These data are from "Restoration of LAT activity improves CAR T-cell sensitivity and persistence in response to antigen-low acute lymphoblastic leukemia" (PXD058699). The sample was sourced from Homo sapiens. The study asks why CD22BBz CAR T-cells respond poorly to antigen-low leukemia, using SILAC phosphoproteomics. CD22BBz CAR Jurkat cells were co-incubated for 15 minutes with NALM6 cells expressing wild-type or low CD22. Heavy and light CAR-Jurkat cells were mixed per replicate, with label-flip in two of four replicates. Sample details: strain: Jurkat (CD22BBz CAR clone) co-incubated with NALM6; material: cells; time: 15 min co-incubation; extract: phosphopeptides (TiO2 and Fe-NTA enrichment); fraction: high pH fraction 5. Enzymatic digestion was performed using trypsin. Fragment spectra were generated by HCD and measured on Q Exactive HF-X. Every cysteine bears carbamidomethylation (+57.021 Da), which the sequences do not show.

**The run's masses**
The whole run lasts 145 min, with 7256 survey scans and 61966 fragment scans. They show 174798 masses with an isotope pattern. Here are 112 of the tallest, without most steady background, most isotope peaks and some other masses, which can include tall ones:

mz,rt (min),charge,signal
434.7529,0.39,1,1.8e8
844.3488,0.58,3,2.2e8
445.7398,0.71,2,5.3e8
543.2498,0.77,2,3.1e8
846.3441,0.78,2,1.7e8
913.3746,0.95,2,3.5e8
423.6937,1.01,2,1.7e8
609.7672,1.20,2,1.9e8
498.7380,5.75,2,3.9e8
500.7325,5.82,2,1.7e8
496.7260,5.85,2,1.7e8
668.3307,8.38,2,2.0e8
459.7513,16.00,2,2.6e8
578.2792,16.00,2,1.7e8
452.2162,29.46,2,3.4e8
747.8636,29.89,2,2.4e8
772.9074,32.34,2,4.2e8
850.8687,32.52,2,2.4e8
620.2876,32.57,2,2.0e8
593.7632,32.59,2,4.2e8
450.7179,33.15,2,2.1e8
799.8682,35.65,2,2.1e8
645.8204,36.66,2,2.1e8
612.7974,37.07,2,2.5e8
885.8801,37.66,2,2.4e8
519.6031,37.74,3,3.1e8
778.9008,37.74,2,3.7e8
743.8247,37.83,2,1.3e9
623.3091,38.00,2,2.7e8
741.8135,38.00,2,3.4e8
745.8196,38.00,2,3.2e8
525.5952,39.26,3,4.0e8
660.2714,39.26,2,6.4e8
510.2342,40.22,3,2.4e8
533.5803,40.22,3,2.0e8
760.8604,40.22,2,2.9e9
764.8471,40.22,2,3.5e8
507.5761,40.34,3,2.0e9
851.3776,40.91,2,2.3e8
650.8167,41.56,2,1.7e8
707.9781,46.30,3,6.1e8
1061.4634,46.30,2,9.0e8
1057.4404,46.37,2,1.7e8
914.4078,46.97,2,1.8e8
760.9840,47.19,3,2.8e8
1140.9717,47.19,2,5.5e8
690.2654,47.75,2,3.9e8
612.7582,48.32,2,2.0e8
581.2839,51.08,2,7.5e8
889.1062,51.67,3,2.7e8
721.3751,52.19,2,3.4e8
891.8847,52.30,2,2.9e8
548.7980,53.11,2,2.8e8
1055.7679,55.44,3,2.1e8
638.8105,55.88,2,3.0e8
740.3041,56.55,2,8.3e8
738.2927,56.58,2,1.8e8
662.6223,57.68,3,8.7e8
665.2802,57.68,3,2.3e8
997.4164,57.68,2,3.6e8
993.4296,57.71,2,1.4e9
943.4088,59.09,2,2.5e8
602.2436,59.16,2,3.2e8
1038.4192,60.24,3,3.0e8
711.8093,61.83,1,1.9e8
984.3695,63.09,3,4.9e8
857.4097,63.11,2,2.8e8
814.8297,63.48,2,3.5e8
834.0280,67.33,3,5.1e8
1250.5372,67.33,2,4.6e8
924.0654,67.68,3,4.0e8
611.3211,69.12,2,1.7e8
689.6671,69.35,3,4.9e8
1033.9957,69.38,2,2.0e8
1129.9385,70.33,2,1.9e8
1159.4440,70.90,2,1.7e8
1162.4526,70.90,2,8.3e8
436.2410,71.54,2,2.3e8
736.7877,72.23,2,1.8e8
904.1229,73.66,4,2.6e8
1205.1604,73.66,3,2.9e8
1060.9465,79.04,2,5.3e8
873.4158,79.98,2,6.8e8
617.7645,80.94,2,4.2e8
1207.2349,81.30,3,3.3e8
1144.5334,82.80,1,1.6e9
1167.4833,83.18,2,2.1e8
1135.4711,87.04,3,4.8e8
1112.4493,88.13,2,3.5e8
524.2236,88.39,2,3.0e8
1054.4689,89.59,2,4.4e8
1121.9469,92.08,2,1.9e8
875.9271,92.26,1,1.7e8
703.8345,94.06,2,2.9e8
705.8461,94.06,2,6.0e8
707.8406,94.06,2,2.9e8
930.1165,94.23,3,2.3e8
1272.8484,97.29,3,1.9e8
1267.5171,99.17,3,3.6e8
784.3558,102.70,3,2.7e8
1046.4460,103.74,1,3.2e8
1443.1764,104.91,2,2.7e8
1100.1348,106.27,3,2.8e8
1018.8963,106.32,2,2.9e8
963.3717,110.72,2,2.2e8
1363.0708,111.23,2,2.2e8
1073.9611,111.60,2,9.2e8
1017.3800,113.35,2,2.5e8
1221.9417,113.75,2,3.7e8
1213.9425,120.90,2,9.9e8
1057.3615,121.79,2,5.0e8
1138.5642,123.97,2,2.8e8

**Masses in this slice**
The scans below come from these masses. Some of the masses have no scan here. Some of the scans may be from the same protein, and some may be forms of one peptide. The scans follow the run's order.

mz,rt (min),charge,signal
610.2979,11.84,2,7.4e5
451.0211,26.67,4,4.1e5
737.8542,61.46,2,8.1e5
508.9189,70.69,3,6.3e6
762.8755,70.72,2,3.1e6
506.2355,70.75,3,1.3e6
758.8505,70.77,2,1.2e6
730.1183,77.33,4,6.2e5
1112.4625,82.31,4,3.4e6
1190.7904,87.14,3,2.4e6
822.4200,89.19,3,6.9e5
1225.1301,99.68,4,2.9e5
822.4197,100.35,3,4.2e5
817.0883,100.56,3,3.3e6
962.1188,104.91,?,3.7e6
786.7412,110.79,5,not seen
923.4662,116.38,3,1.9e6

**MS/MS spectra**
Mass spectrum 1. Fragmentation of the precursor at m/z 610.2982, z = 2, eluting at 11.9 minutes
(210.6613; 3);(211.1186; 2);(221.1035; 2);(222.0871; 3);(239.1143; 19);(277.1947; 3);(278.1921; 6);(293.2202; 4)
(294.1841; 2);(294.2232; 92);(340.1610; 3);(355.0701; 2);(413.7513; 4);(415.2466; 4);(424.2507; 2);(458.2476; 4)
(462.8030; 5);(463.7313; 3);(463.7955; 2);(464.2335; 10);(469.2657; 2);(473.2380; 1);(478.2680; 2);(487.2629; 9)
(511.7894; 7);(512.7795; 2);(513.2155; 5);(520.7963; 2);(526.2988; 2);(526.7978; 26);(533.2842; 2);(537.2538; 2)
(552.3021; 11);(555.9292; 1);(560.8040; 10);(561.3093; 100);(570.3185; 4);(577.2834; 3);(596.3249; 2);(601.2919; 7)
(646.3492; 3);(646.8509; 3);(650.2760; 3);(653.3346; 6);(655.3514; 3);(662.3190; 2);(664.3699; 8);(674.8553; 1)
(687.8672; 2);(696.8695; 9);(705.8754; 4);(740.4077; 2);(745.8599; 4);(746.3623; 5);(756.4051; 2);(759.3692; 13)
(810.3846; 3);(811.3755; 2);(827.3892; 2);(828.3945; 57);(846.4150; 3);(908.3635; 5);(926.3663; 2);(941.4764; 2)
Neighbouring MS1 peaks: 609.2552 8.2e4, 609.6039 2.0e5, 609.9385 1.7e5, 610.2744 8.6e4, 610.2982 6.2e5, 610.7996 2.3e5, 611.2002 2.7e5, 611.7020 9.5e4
Candidate: not identified

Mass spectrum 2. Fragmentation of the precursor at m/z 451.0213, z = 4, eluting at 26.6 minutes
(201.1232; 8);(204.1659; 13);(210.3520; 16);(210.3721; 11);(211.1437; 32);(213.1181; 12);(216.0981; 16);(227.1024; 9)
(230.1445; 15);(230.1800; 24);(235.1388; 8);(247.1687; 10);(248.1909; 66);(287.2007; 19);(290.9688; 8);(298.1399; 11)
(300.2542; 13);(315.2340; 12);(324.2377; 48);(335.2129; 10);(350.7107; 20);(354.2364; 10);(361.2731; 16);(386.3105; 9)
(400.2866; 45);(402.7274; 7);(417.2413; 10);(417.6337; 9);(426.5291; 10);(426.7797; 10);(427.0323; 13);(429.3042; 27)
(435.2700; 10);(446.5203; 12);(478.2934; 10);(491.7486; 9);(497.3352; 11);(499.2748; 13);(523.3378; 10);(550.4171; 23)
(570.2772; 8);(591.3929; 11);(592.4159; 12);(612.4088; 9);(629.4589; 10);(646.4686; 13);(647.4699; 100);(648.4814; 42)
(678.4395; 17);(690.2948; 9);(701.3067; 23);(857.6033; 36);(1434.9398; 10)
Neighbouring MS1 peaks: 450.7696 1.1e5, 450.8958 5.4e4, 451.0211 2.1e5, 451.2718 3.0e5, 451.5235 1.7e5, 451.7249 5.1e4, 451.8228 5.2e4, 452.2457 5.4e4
Candidate: TNK(+4.03)S(+79.97)PEAK(+4.03)PLPGK(+4.03)LPK(+4.03)
Match confidence: 99%
Close rivals: none close
Assigned peaks: 204.1659 = internal-AK(+4.03); 211.1437 = internal-PL; 216.0981 = b(2); 227.1024 = internal-PE; 230.1800 = y(2)-H2O; 247.1687 = internal-NK(+4.03); 248.1909 = y(2); 287.2007 = internal-PGK(+4.03); 298.1399 = internal-PEA; 324.2377 = y(6)++; 361.2731 = y(3); 400.2866 = internal-LPGK(+4.03); 417.2413 = b(4)-H3PO4; 426.5291 = precursor-H3PO4++++; 426.7797 = precursor-H3PO4++++ 13C; 427.0323 = precursor-H3PO4++++ 13C2; 429.3042 = y(8)++; 446.5203 = precursor-H2O++++; 497.3352 = internal-PLPGK(+4.03); 550.4171 = y(5); 647.4699 = y(6); 678.4395 = y(13)-H3PO4++; 857.6033 = y(8)

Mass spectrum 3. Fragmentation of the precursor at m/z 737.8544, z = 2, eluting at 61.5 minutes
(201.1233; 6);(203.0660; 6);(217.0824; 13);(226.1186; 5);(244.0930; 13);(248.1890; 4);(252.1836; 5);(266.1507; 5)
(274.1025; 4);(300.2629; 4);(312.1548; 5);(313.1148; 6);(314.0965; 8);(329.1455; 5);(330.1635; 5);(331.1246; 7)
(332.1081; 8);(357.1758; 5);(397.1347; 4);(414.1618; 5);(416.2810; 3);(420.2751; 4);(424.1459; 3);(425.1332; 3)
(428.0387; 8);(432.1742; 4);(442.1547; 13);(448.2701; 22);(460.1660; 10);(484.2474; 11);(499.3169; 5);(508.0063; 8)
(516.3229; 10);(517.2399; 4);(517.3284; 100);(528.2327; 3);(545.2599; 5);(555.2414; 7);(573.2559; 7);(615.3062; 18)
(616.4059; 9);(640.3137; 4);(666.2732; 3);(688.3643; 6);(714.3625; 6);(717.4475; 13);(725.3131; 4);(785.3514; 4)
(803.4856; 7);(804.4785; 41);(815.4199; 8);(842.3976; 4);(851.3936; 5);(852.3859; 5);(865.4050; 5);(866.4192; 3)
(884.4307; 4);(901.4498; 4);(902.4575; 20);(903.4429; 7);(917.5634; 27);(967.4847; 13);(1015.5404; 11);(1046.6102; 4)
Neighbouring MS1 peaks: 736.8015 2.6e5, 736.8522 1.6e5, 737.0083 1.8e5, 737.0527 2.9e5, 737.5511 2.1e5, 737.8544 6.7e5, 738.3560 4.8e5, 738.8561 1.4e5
Candidate: GADSELSTVPS(+79.97)VTK(+4.03)
Match confidence: 90%
Close rivals: GADSELSTVPSVT(+79.97)K(+4.03) 10%
The site of the modification is ambiguous.
Assigned peaks for the first candidate: 201.1233 = internal-LS; 203.0660 = internal-DS; 217.0824 = internal-SE; 244.0930 = b(3); 252.1836 = y(2); 274.1025 = internal-ADS; 312.1548 = internal-SEL-H2O; 313.1148 = b(4)-H2O; 314.0965 = internal-DSE-H2O; 330.1635 = internal-SEL; 331.1246 = b(4); 332.1081 = internal-DSE; 420.2751 = y(4)-H3PO4; 432.1742 = a(5); 442.1547 = b(5)-H2O; 460.1660 = b(5); 517.3284 = y(5)-H3PO4; 545.2599 = a(6); 555.2414 = b(6)-H2O; 573.2559 = b(6); 615.3062 = y(5); 616.4059 = y(6)-H3PO4; 714.3625 = y(6); 717.4475 = y(7)-H3PO4; 804.4785 = y(8)-H3PO4; 815.4199 = y(7); 842.3976 = b(9)-H2O; 884.4307 = y(8)-H2O; 902.4575 = y(8); 917.5634 = y(9)-H3PO4; 1015.5404 = y(9); 1046.6102 = y(10)-H3PO4

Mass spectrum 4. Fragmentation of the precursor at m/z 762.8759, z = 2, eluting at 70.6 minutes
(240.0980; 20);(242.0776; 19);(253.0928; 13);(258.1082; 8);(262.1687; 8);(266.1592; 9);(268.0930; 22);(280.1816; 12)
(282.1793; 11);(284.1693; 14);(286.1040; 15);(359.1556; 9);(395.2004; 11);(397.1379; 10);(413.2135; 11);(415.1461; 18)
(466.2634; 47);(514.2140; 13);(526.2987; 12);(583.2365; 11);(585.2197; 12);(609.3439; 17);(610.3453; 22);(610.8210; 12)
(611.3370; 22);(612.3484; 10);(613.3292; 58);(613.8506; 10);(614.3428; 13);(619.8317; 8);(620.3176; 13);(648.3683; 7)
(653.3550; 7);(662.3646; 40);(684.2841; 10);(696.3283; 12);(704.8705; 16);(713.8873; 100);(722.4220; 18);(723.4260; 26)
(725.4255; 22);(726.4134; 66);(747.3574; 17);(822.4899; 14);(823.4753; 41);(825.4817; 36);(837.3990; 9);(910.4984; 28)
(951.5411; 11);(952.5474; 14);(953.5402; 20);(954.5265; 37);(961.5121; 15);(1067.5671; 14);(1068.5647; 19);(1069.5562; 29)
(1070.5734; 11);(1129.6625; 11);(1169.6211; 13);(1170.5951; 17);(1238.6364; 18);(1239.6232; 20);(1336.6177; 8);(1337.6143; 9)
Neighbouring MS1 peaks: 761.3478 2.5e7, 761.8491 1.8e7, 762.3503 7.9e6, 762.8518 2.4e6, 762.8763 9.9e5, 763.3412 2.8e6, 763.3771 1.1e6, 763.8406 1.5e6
Candidate: MS(+79.97)PSK(+4.03)SPFLPSMK(+4.03)
Match confidence: 98%
Close rivals: none close
Assigned peaks: 282.1793 = y(2); 466.2634 = y(4); 613.8506 = y(11)++; 648.3683 = y(12)-H3PO4++; 684.2841 = b(6)-H2O; 713.8873 = precursor-H3PO4++; 726.4134 = y(6); 823.4753 = y(7); 910.4984 = y(8); 961.5121 = b(9)-H3PO4; 1129.6625 = y(10)

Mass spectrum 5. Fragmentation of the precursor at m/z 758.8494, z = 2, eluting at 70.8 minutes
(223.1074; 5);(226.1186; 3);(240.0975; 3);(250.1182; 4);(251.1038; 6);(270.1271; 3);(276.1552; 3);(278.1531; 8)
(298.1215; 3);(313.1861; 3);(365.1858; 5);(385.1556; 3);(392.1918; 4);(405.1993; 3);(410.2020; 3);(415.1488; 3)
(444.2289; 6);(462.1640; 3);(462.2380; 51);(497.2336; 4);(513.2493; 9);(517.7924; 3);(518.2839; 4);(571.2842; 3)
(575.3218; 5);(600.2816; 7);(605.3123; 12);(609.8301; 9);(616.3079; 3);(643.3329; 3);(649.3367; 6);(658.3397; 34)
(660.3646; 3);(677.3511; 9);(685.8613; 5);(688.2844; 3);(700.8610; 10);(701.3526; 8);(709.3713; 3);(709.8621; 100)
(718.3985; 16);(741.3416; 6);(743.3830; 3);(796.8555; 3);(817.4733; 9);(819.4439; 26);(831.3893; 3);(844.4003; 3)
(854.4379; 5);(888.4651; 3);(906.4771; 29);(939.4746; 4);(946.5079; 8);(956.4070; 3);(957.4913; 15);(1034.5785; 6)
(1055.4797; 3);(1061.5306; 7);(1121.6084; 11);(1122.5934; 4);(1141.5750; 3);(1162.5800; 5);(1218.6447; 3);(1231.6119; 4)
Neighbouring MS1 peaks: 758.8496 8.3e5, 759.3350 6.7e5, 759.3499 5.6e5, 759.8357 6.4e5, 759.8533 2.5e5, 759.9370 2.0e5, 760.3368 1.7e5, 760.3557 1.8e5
Candidate: MS(+79.97)PSKSPFLPSMK
Match confidence: 99%
Close rivals: none close
Assigned peaks: 278.1531 = y(2); 298.1215 = b(3)-H3PO4; 313.1861 = internal-PSK; 365.1858 = y(3); 385.1556 = b(4)-H3PO4; 444.2289 = y(4)-H2O; 462.2380 = y(4); 513.2493 = b(5)-H3PO4; 517.7924 = y(9)++; 571.2842 = b(11)-H3PO4++; 575.3218 = y(5); 600.2816 = b(6)-H3PO4; 609.8301 = y(11)++; 709.8621 = precursor-H3PO4++; 819.4439 = y(7); 844.4003 = b(8)-H3PO4; 888.4651 = y(8)-H2O; 906.4771 = y(8); 957.4913 = b(9)-H3PO4; 1034.5785 = y(9); 1121.6084 = y(10); 1141.5750 = b(11)-H3PO4; 1218.6447 = y(11)

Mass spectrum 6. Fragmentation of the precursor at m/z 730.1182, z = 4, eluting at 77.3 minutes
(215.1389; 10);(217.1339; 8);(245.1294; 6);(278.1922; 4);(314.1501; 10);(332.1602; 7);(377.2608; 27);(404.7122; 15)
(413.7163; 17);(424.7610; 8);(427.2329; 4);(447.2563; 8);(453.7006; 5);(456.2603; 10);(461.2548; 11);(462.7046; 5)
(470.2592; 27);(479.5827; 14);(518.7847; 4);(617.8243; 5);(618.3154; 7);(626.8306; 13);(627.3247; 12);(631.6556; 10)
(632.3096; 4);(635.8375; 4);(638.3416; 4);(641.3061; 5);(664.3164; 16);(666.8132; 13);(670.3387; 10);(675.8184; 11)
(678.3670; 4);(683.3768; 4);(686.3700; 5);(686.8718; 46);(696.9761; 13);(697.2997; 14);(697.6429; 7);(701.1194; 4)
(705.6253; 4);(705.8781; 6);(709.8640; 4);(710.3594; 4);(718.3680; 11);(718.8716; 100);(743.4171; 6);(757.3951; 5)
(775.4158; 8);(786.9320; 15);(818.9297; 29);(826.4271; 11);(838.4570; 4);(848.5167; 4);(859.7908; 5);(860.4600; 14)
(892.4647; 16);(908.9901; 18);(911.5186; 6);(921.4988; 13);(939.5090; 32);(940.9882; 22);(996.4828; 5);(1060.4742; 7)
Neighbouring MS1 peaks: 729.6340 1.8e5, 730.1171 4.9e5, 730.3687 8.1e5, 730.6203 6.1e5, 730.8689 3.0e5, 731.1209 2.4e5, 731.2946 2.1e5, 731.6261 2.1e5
Candidate: ELTNR(+6.02)HS(+79.97)LPFSLPSQM(+15.99)EPR(+6.02)PDVPR(+6.02)
Match confidence: 65%
Close rivals: ELT(+79.97)NR(+6.02)HSLPFSLPSQM(+15.99)EPR(+6.02)PDVPR(+6.02) 35%
The site of the modification is ambiguous.
Assigned peaks for the first candidate: 215.1389 = a(2); 217.1339 = internal-PF-CO; 245.1294 = internal-PF; 278.1922 = y(2); 314.1501 = internal-PFS-H2O; 332.1602 = internal-PFS; 377.2608 = y(3); 413.7163 = b(7)-H3PO4++; 424.7610 = y(7)++; 453.7006 = b(7)-H2O++; 462.7046 = b(7)++; 470.2592 = b(8)-H3PO4++; 479.5827 = y(12)+++; 518.7847 = b(9)-H3PO4++; 617.8243 = y(10)-H2O++; 618.3154 = y(10)-NH3++; 626.8306 = y(10)++; 632.3096 = b(10)-H2O++; 635.8375 = b(11)-H3PO4++; 638.3416 = y(11)-CH4SO++; 641.3061 = b(10)++; 670.3387 = y(11)++; 675.8184 = b(11)-H2O++; 686.8718 = y(12)-CH4SO++; 705.6253 = precursor-H3PO4++++; 705.8781 = precursor-H3PO4++++ 13C; 709.8640 = y(12)-H2O++; 710.3594 = y(12)-NH3++; 718.8716 = y(12)++; 743.4171 = y(13)-CH4SO++; 775.4158 = y(13)++; 786.9320 = y(14)-CH4SO++; 818.9297 = y(14)++; 826.4271 = b(7)-H3PO4; 848.5167 = y(7); 860.4600 = y(15)-CH4SO++; 892.4647 = y(15)++; 908.9901 = y(16)-CH4SO++; 939.5090 = b(8)-H3PO4; 940.9882 = y(16)++

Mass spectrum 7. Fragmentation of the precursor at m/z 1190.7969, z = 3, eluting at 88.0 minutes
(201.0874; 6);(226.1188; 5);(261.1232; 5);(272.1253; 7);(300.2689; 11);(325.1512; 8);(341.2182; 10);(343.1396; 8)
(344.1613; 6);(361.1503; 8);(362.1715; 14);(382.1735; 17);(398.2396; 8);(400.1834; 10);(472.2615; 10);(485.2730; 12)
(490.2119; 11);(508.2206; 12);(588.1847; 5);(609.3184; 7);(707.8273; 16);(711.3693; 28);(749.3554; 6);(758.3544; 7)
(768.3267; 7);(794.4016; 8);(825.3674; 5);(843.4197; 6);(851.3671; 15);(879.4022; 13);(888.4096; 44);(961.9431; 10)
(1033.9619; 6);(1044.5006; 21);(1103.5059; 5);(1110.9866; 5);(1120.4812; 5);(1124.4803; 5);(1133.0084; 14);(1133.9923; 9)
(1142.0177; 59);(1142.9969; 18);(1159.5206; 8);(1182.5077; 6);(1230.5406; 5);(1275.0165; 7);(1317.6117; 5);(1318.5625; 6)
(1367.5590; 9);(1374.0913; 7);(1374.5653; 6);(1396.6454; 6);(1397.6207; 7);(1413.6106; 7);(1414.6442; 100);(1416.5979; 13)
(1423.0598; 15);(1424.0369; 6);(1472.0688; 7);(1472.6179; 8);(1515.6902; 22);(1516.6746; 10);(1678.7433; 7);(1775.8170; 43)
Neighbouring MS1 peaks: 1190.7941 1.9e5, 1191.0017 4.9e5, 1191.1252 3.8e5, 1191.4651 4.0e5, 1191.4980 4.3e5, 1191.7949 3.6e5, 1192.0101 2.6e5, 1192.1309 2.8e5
Candidate: EAAAGIQWS(+79.97)EEET(+79.97)EDEEEEKEVT(+79.97)PESGPPK
Match confidence: 70%
Close rivals: none close
Assigned peaks: 201.0874 = b(2); 272.1253 = b(3); 325.1512 = b(4)-H2O; 341.2182 = y(3); 382.1735 = b(5)-H2O; 398.2396 = y(4); 400.1834 = b(5); 485.2730 = y(5); 711.3693 = y(7); 794.4016 = y(8)-H3PO4

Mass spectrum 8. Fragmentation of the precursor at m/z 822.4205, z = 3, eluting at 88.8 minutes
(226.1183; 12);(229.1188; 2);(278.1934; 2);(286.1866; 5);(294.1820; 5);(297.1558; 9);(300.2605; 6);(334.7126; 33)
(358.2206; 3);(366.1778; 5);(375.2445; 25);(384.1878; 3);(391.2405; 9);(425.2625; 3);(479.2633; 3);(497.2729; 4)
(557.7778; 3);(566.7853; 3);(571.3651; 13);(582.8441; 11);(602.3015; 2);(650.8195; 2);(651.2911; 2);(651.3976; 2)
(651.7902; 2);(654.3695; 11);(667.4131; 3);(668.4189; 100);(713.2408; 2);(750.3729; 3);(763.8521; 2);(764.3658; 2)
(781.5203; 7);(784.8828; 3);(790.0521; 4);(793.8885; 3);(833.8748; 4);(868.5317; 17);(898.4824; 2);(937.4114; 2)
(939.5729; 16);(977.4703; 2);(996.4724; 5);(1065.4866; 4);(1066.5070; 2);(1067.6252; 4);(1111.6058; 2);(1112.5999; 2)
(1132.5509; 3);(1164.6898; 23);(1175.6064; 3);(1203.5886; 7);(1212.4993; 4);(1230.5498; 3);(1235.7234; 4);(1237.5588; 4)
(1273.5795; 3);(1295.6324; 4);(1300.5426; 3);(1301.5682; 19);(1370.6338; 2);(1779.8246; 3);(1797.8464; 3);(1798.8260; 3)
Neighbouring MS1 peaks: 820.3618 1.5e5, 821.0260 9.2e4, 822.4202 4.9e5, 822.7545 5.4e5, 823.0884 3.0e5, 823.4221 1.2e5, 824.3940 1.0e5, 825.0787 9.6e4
Candidate: VER(+6.02)PPS(+79.97)PFSM(+15.99)APQASLPPVPPR(+6.02)
Match confidence: 99%
Close rivals: none close
Assigned peaks: 226.1183 = internal-PQ; 229.1188 = b(2); 278.1934 = y(2); 286.1866 = y(5)++; 294.1820 = internal-PPV; 297.1558 = internal-APQ; 334.7126 = y(6)++; 358.2206 = y(3)-NH3; 375.2445 = y(3); 384.1878 = internal-PQAS; 391.2405 = b(3); 497.2729 = internal-PQASL; 566.7853 = b(10)-H3PO4++; 571.3651 = y(5); 582.8441 = y(11)++; 602.3015 = b(11)-H3PO4++; 650.8195 = b(12)-H3PO4++; 651.2911 = b(11)++; 651.3976 = y(6)-NH3; 651.7902 = b(11)++ 13C; 654.3695 = b(6)-H3PO4; 668.4189 = y(6); 750.3729 = b(14)-H3PO4++; 763.8521 = b(13)++; 793.8885 = b(15)-H3PO4++; 833.8748 = b(15)-H2O++; 868.5317 = y(8); 898.4824 = b(8)-H3PO4; 939.5729 = y(9); 996.4724 = b(8); 1065.4866 = b(9)-H2O; 1067.6252 = y(10); 1132.5509 = b(10)-H3PO4; 1164.6898 = y(11); 1203.5886 = b(11)-H3PO4; 1230.5498 = b(10); 1235.7234 = y(12); 1273.5795 = a(11); 1301.5682 = b(11); 1779.8246 = b(16)-H2O; 1797.8464 = b(16)

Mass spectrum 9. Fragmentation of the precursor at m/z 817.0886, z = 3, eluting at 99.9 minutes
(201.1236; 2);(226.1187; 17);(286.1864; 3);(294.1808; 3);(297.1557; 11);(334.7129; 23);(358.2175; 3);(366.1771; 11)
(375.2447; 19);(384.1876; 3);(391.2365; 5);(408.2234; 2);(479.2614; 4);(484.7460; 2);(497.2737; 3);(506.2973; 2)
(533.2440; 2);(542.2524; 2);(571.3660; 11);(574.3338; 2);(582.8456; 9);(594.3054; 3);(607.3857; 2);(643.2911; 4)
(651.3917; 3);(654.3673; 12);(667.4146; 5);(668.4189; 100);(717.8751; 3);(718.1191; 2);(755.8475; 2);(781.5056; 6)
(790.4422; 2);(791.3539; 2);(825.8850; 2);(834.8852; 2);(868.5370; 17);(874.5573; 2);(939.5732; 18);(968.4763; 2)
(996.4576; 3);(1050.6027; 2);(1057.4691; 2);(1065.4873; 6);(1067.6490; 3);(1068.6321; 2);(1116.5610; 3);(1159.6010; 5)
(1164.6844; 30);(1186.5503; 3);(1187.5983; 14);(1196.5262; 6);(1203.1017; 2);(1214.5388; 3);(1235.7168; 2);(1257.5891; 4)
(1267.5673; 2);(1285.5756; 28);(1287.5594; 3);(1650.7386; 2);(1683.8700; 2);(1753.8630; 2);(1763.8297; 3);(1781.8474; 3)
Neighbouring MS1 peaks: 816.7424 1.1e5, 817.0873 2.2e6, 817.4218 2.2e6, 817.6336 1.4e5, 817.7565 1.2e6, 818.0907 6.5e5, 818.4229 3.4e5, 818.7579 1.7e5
Compared with scan 8, the neutral mass is about 16.00 Da lighter. Recurring here: scan 8's y(5)++, y(6), y(6)++, y(8), y(9), y(11), y(11)++ and y(12). Shifted by that mass, divided by the ion's charge: that scan's b(10) to 1214.5388, b(11) to 1285.5756, b(11)++ to 643.2911, b(13)++ to 755.8475, b(16) to 1781.8474.
Candidate: VER(+6.02)PPS(+79.97)PFSMAPQASLPPVPPR(+6.02)
Match confidence: 99%
Close rivals: none close
Assigned peaks: 201.1236 = a(2); 226.1187 = internal-PQ; 286.1864 = y(5)++; 294.1808 = internal-PPV; 297.1557 = internal-APQ; 334.7129 = y(6)++; 358.2175 = y(3)-NH3; 375.2447 = y(3); 384.1876 = internal-PQAS; 391.2365 = b(3); 497.2737 = internal-PQASL; 533.2440 = b(9)-H2O++; 542.2524 = b(9)++; 571.3660 = y(5); 574.3338 = y(11)-NH3++; 582.8456 = y(11)++; 594.3054 = b(11)-H3PO4++; 643.2911 = b(11)++; 651.3917 = y(6)-NH3; 654.3673 = b(6)-H3PO4; 668.4189 = y(6); 755.8475 = b(13)++; 781.5056 = y(7); 834.8852 = b(15)++; 868.5370 = y(8); 939.5732 = y(9); 968.4763 = a(8); 996.4576 = b(8); 1050.6027 = y(10)-NH3; 1065.4873 = b(9)-H2O; 1116.5610 = b(10)-H3PO4; 1164.6844 = y(11); 1186.5503 = a(10); 1187.5983 = b(11)-H3PO4; 1196.5262 = b(10)-H2O; 1214.5388 = b(10); 1235.7168 = y(12); 1267.5673 = b(11)-H2O; 1285.5756 = b(11); 1650.7386 = b(15)-H2O; 1683.8700 = b(16)-H3PO4; 1763.8297 = b(16)-H2O; 1781.8474 = b(16)

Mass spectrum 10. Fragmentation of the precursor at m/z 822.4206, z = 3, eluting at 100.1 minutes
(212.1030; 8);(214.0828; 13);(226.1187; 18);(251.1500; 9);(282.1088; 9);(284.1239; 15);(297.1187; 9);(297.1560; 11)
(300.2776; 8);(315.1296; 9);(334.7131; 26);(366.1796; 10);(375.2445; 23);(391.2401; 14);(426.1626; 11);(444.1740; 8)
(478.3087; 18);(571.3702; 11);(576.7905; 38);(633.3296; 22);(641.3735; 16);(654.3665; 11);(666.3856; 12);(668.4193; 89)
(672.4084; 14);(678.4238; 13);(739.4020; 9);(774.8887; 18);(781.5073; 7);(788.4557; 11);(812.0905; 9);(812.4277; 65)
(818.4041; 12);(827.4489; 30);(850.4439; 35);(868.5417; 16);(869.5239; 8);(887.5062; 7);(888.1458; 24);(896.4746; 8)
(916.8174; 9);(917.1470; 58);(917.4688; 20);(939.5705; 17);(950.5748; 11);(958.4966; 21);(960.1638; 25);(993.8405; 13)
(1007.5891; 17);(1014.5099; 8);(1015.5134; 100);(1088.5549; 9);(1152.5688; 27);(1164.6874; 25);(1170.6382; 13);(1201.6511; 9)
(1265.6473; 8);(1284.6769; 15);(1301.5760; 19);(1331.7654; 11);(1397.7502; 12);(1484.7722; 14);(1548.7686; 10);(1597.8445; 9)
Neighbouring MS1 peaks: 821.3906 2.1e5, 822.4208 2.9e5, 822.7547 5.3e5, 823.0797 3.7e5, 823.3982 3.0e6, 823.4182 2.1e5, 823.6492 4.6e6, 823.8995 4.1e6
Same precursor as scan 8, but 11 min later. Recurring here: that scan's b(11), y(3), y(5), y(6), y(6)++, y(8), y(9) and y(11).
Candidate: VER(+6.02)PPS(+79.97)PFSM(+15.99)APQASLPPVPPR(+6.02)
Match confidence: 75%
Close rivals: VER(+6.02)PPSPFS(+79.97)M(+15.99)APQASLPPVPPR(+6.02) 15%
The site of the modification is ambiguous.
Assigned peaks for the first candidate: 297.1560 = internal-APQ; 334.7131 = y(6)++; 375.2445 = y(3); 391.2401 = b(3); 571.3702 = y(5); 654.3665 = b(6)-H3PO4; 668.4193 = y(6); 781.5073 = y(7); 850.4439 = b(16)-H3PO4++; 868.5417 = y(8); 939.5705 = y(9); 1164.6874 = y(11); 1301.5760 = b(11)

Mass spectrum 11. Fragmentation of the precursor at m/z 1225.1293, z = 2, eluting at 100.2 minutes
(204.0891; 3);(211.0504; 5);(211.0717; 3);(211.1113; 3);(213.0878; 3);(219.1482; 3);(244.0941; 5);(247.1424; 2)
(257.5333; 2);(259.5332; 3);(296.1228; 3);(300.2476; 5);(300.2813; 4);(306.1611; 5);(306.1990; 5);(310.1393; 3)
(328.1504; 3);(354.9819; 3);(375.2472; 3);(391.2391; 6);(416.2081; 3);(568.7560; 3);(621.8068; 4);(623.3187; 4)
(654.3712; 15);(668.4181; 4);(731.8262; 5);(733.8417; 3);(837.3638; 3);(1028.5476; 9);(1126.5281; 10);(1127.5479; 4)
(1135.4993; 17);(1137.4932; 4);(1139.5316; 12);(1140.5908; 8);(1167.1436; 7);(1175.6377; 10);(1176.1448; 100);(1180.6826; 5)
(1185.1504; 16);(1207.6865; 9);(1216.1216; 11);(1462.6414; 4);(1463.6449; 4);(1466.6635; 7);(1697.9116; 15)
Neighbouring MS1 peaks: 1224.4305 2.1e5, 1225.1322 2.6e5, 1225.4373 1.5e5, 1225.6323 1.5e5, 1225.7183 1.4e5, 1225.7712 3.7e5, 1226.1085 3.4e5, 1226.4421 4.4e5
Same neutral mass as scan 9, at another charge and at about the same time. Recurring here: scan 9's b(3), y(3) and y(6).
Candidate: VER(+6.02)PPS(+79.97)PFSMAPQASLPPVPPR(+6.02)
Match confidence: 60%
Close rivals: none close
Assigned peaks: 211.1113 = b(2)-H2O; 375.2472 = y(3); 391.2391 = b(3); 654.3712 = b(6)-H3PO4; 668.4181 = y(6); 1126.5281 = b(21)-NH3++; 1176.1448 = precursor-H3PO4++; 1216.1216 = precursor-H2O++; 1697.9116 = y(16)

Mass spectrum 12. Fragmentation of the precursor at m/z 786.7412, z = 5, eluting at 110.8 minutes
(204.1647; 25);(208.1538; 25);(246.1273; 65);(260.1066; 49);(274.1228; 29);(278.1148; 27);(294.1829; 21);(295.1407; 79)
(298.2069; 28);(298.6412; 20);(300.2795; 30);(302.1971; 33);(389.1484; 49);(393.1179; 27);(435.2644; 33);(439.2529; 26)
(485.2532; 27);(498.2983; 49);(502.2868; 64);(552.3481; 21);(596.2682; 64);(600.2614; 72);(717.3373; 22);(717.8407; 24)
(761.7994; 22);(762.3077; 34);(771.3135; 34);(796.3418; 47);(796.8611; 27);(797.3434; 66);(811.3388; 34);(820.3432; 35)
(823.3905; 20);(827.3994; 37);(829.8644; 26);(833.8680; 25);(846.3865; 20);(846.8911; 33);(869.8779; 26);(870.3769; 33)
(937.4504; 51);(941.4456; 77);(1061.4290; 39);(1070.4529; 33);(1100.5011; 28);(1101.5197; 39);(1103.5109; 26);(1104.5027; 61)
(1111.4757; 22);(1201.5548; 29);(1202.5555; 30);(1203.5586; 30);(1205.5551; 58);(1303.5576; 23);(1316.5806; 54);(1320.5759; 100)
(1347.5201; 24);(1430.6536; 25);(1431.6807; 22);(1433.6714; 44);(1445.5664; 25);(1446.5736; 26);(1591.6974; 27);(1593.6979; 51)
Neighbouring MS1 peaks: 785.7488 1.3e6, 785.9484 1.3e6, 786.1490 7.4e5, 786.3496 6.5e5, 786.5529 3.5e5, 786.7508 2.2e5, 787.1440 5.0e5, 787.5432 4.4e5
Candidate: not identified

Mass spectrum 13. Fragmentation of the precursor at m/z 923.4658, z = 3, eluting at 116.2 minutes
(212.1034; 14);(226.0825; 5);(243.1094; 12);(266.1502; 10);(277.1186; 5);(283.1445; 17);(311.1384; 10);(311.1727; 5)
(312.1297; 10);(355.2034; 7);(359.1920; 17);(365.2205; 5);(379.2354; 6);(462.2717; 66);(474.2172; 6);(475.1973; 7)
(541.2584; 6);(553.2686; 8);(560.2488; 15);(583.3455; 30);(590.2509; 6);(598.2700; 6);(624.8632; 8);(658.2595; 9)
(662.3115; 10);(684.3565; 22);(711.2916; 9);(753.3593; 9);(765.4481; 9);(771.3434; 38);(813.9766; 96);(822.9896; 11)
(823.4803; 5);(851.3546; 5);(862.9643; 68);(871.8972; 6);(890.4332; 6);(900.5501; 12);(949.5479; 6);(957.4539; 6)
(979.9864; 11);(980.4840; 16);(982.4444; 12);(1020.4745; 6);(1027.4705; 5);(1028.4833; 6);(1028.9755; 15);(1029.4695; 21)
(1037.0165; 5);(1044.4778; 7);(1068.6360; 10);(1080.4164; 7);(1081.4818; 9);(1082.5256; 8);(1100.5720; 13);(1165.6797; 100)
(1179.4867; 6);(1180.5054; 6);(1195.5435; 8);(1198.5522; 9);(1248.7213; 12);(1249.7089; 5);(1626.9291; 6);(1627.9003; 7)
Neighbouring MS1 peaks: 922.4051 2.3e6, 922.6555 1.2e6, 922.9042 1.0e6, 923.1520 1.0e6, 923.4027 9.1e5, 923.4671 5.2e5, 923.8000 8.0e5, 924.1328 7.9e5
Candidate: YFEGEFTGLPPALT(+79.97)PPAPHSLLTAR(+6.02)
Match confidence: 90%
Close rivals: none close
Assigned peaks: 266.1502 = internal-PPA; 277.1186 = internal-FE; 283.1445 = a(2); 311.1384 = b(2); 365.2205 = internal-GLPP; 379.2354 = internal-LPPA; 560.2488 = internal-PPALT(+79.97); 583.3455 = y(11)++; 624.8632 = y(12)-H3PO4++; 765.4481 = y(15)-H3PO4++; 813.9766 = y(16)-H3PO4++; 862.9643 = y(16)++; 900.5501 = y(8); 949.5479 = y(19)-H3PO4++; 1044.4778 = b(9); 1068.6360 = y(10); 1165.6797 = y(11); 1248.7213 = y(12)-H3PO4; 1626.9291 = y(16)-H3PO4

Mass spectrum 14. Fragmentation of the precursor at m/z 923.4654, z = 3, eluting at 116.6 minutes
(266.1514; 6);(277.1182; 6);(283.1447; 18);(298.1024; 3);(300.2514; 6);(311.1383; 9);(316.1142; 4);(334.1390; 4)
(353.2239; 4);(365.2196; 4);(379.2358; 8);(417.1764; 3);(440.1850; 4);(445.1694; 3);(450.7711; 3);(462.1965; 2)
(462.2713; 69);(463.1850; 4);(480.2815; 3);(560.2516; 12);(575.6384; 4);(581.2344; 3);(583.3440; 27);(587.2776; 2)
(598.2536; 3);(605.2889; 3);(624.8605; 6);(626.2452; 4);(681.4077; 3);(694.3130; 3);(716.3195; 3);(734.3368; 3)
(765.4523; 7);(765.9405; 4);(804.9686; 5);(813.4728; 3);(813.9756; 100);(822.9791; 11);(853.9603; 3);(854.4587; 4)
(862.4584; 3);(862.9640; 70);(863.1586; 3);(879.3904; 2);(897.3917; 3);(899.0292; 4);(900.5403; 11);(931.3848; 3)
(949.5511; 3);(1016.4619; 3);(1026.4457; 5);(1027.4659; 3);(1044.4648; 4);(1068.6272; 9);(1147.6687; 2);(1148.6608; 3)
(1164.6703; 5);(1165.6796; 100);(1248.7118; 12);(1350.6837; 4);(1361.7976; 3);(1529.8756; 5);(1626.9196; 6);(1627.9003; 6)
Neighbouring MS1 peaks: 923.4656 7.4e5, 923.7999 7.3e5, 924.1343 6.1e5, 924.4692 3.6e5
Same precursor as scan 13 and at about the same time. The peaks in common include scan 13's b(2), b(9), y(8), y(10), y(11), y(11)++ and y(16)++.
Candidate: YFEGEFTGLPPALT(+79.97)PPAPHSLLTAR(+6.02)
Match confidence: 99%
Close rivals: none close
Assigned peaks: 266.1514 = internal-PPA; 277.1182 = internal-FE; 283.1447 = a(2); 298.1024 = internal-EGE-H2O; 311.1383 = b(2); 316.1142 = internal-EGE; 334.1390 = internal-FEG; 353.2239 = y(3); 365.2196 = internal-GLPP; 379.2358 = internal-LPPA; 440.1850 = b(3); 450.7711 = y(8)++; 463.1850 = internal-FEGE; 560.2516 = internal-PPALT(+79.97); 583.3440 = y(11)++; 598.2536 = a(5); 624.8605 = y(12)-H3PO4++; 626.2452 = b(5); 681.4077 = y(13)-H3PO4++; 765.4523 = y(15)-H3PO4++; 813.9756 = y(16)-H3PO4++; 853.9603 = y(16)-H2O++; 854.4587 = y(16)-NH3++; 862.9640 = y(16)++; 899.0292 = y(18)-H3PO4++; 900.5403 = y(8); 931.3848 = b(8); 949.5511 = y(19)-H3PO4++; 1044.4648 = b(9); 1068.6272 = y(10); 1147.6687 = y(11)-H2O; 1148.6608 = y(11)-NH3; 1165.6796 = y(11); 1248.7118 = y(12)-H3PO4; 1361.7976 = y(13)-H3PO4

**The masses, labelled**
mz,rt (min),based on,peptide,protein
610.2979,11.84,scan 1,unassigned,-
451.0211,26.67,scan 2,TNK(+4.03)S(+79.97)PEAK(+4.03)PLPGK(+4.03)LPK(+4.03),NOP2
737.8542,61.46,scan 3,GADSELSTVPS(+79.97)VTK(+4.03) (site uncertain),NOP2
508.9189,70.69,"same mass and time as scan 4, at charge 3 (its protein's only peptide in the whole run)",MS(+79.97)PSK(+4.03)SPFLPSMK(+4.03),ARID1B (rests on one peptide)
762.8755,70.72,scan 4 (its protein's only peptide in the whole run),MS(+79.97)PSK(+4.03)SPFLPSMK(+4.03),ARID1B (rests on one peptide)
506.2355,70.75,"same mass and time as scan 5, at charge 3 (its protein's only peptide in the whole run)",MS(+79.97)PSKSPFLPSMK,ARID1B (rests on one peptide)
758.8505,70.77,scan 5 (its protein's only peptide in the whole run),MS(+79.97)PSKSPFLPSMK,ARID1B (rests on one peptide)
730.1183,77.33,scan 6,ELTNR(+6.02)HS(+79.97)LPFSLPSQM(+15.99)EPR(+6.02)PDVPR(+6.02) (site uncertain),CBL
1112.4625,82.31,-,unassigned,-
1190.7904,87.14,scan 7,EAAAGIQWS(+79.97)EEET(+79.97)EDEEEEKEVT(+79.97)PESGPPK (uncertain),"NOP2, if the peptide is right"
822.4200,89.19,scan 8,VER(+6.02)PPS(+79.97)PFSM(+15.99)APQASLPPVPPR(+6.02),CBL
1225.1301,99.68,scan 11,VER(+6.02)PPS(+79.97)PFSMAPQASLPPVPPR(+6.02) (uncertain),"CBL, if the peptide is right"
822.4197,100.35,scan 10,VER(+6.02)PPS(+79.97)PFSM(+15.99)APQASLPPVPPR(+6.02) (site uncertain),CBL
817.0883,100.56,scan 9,VER(+6.02)PPS(+79.97)PFSMAPQASLPPVPPR(+6.02),CBL
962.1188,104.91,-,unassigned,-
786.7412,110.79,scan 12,unassigned,-
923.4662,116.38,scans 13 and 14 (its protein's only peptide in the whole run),YFEGEFTGLPPALT(+79.97)PPAPHSLLTAR(+6.02),PKN3 (rests on one peptide)

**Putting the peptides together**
- Scans 2 and 3: 2 peptides of 28S rRNA (cytosine(4447)-C(5))-methyltransferase (NOP2, P46087). These scans cover residues 64-79 and 656-669 of its 812 residues. Scan 7 may belong here too.
- Scans 6, 8, 9 and 10: 2 peptides of E3 ubiquitin-protein ligase CBL (CBL, P22681). These scans cover residues 478-499 and 613-636 of its 906 residues. Scan 11 may belong here too.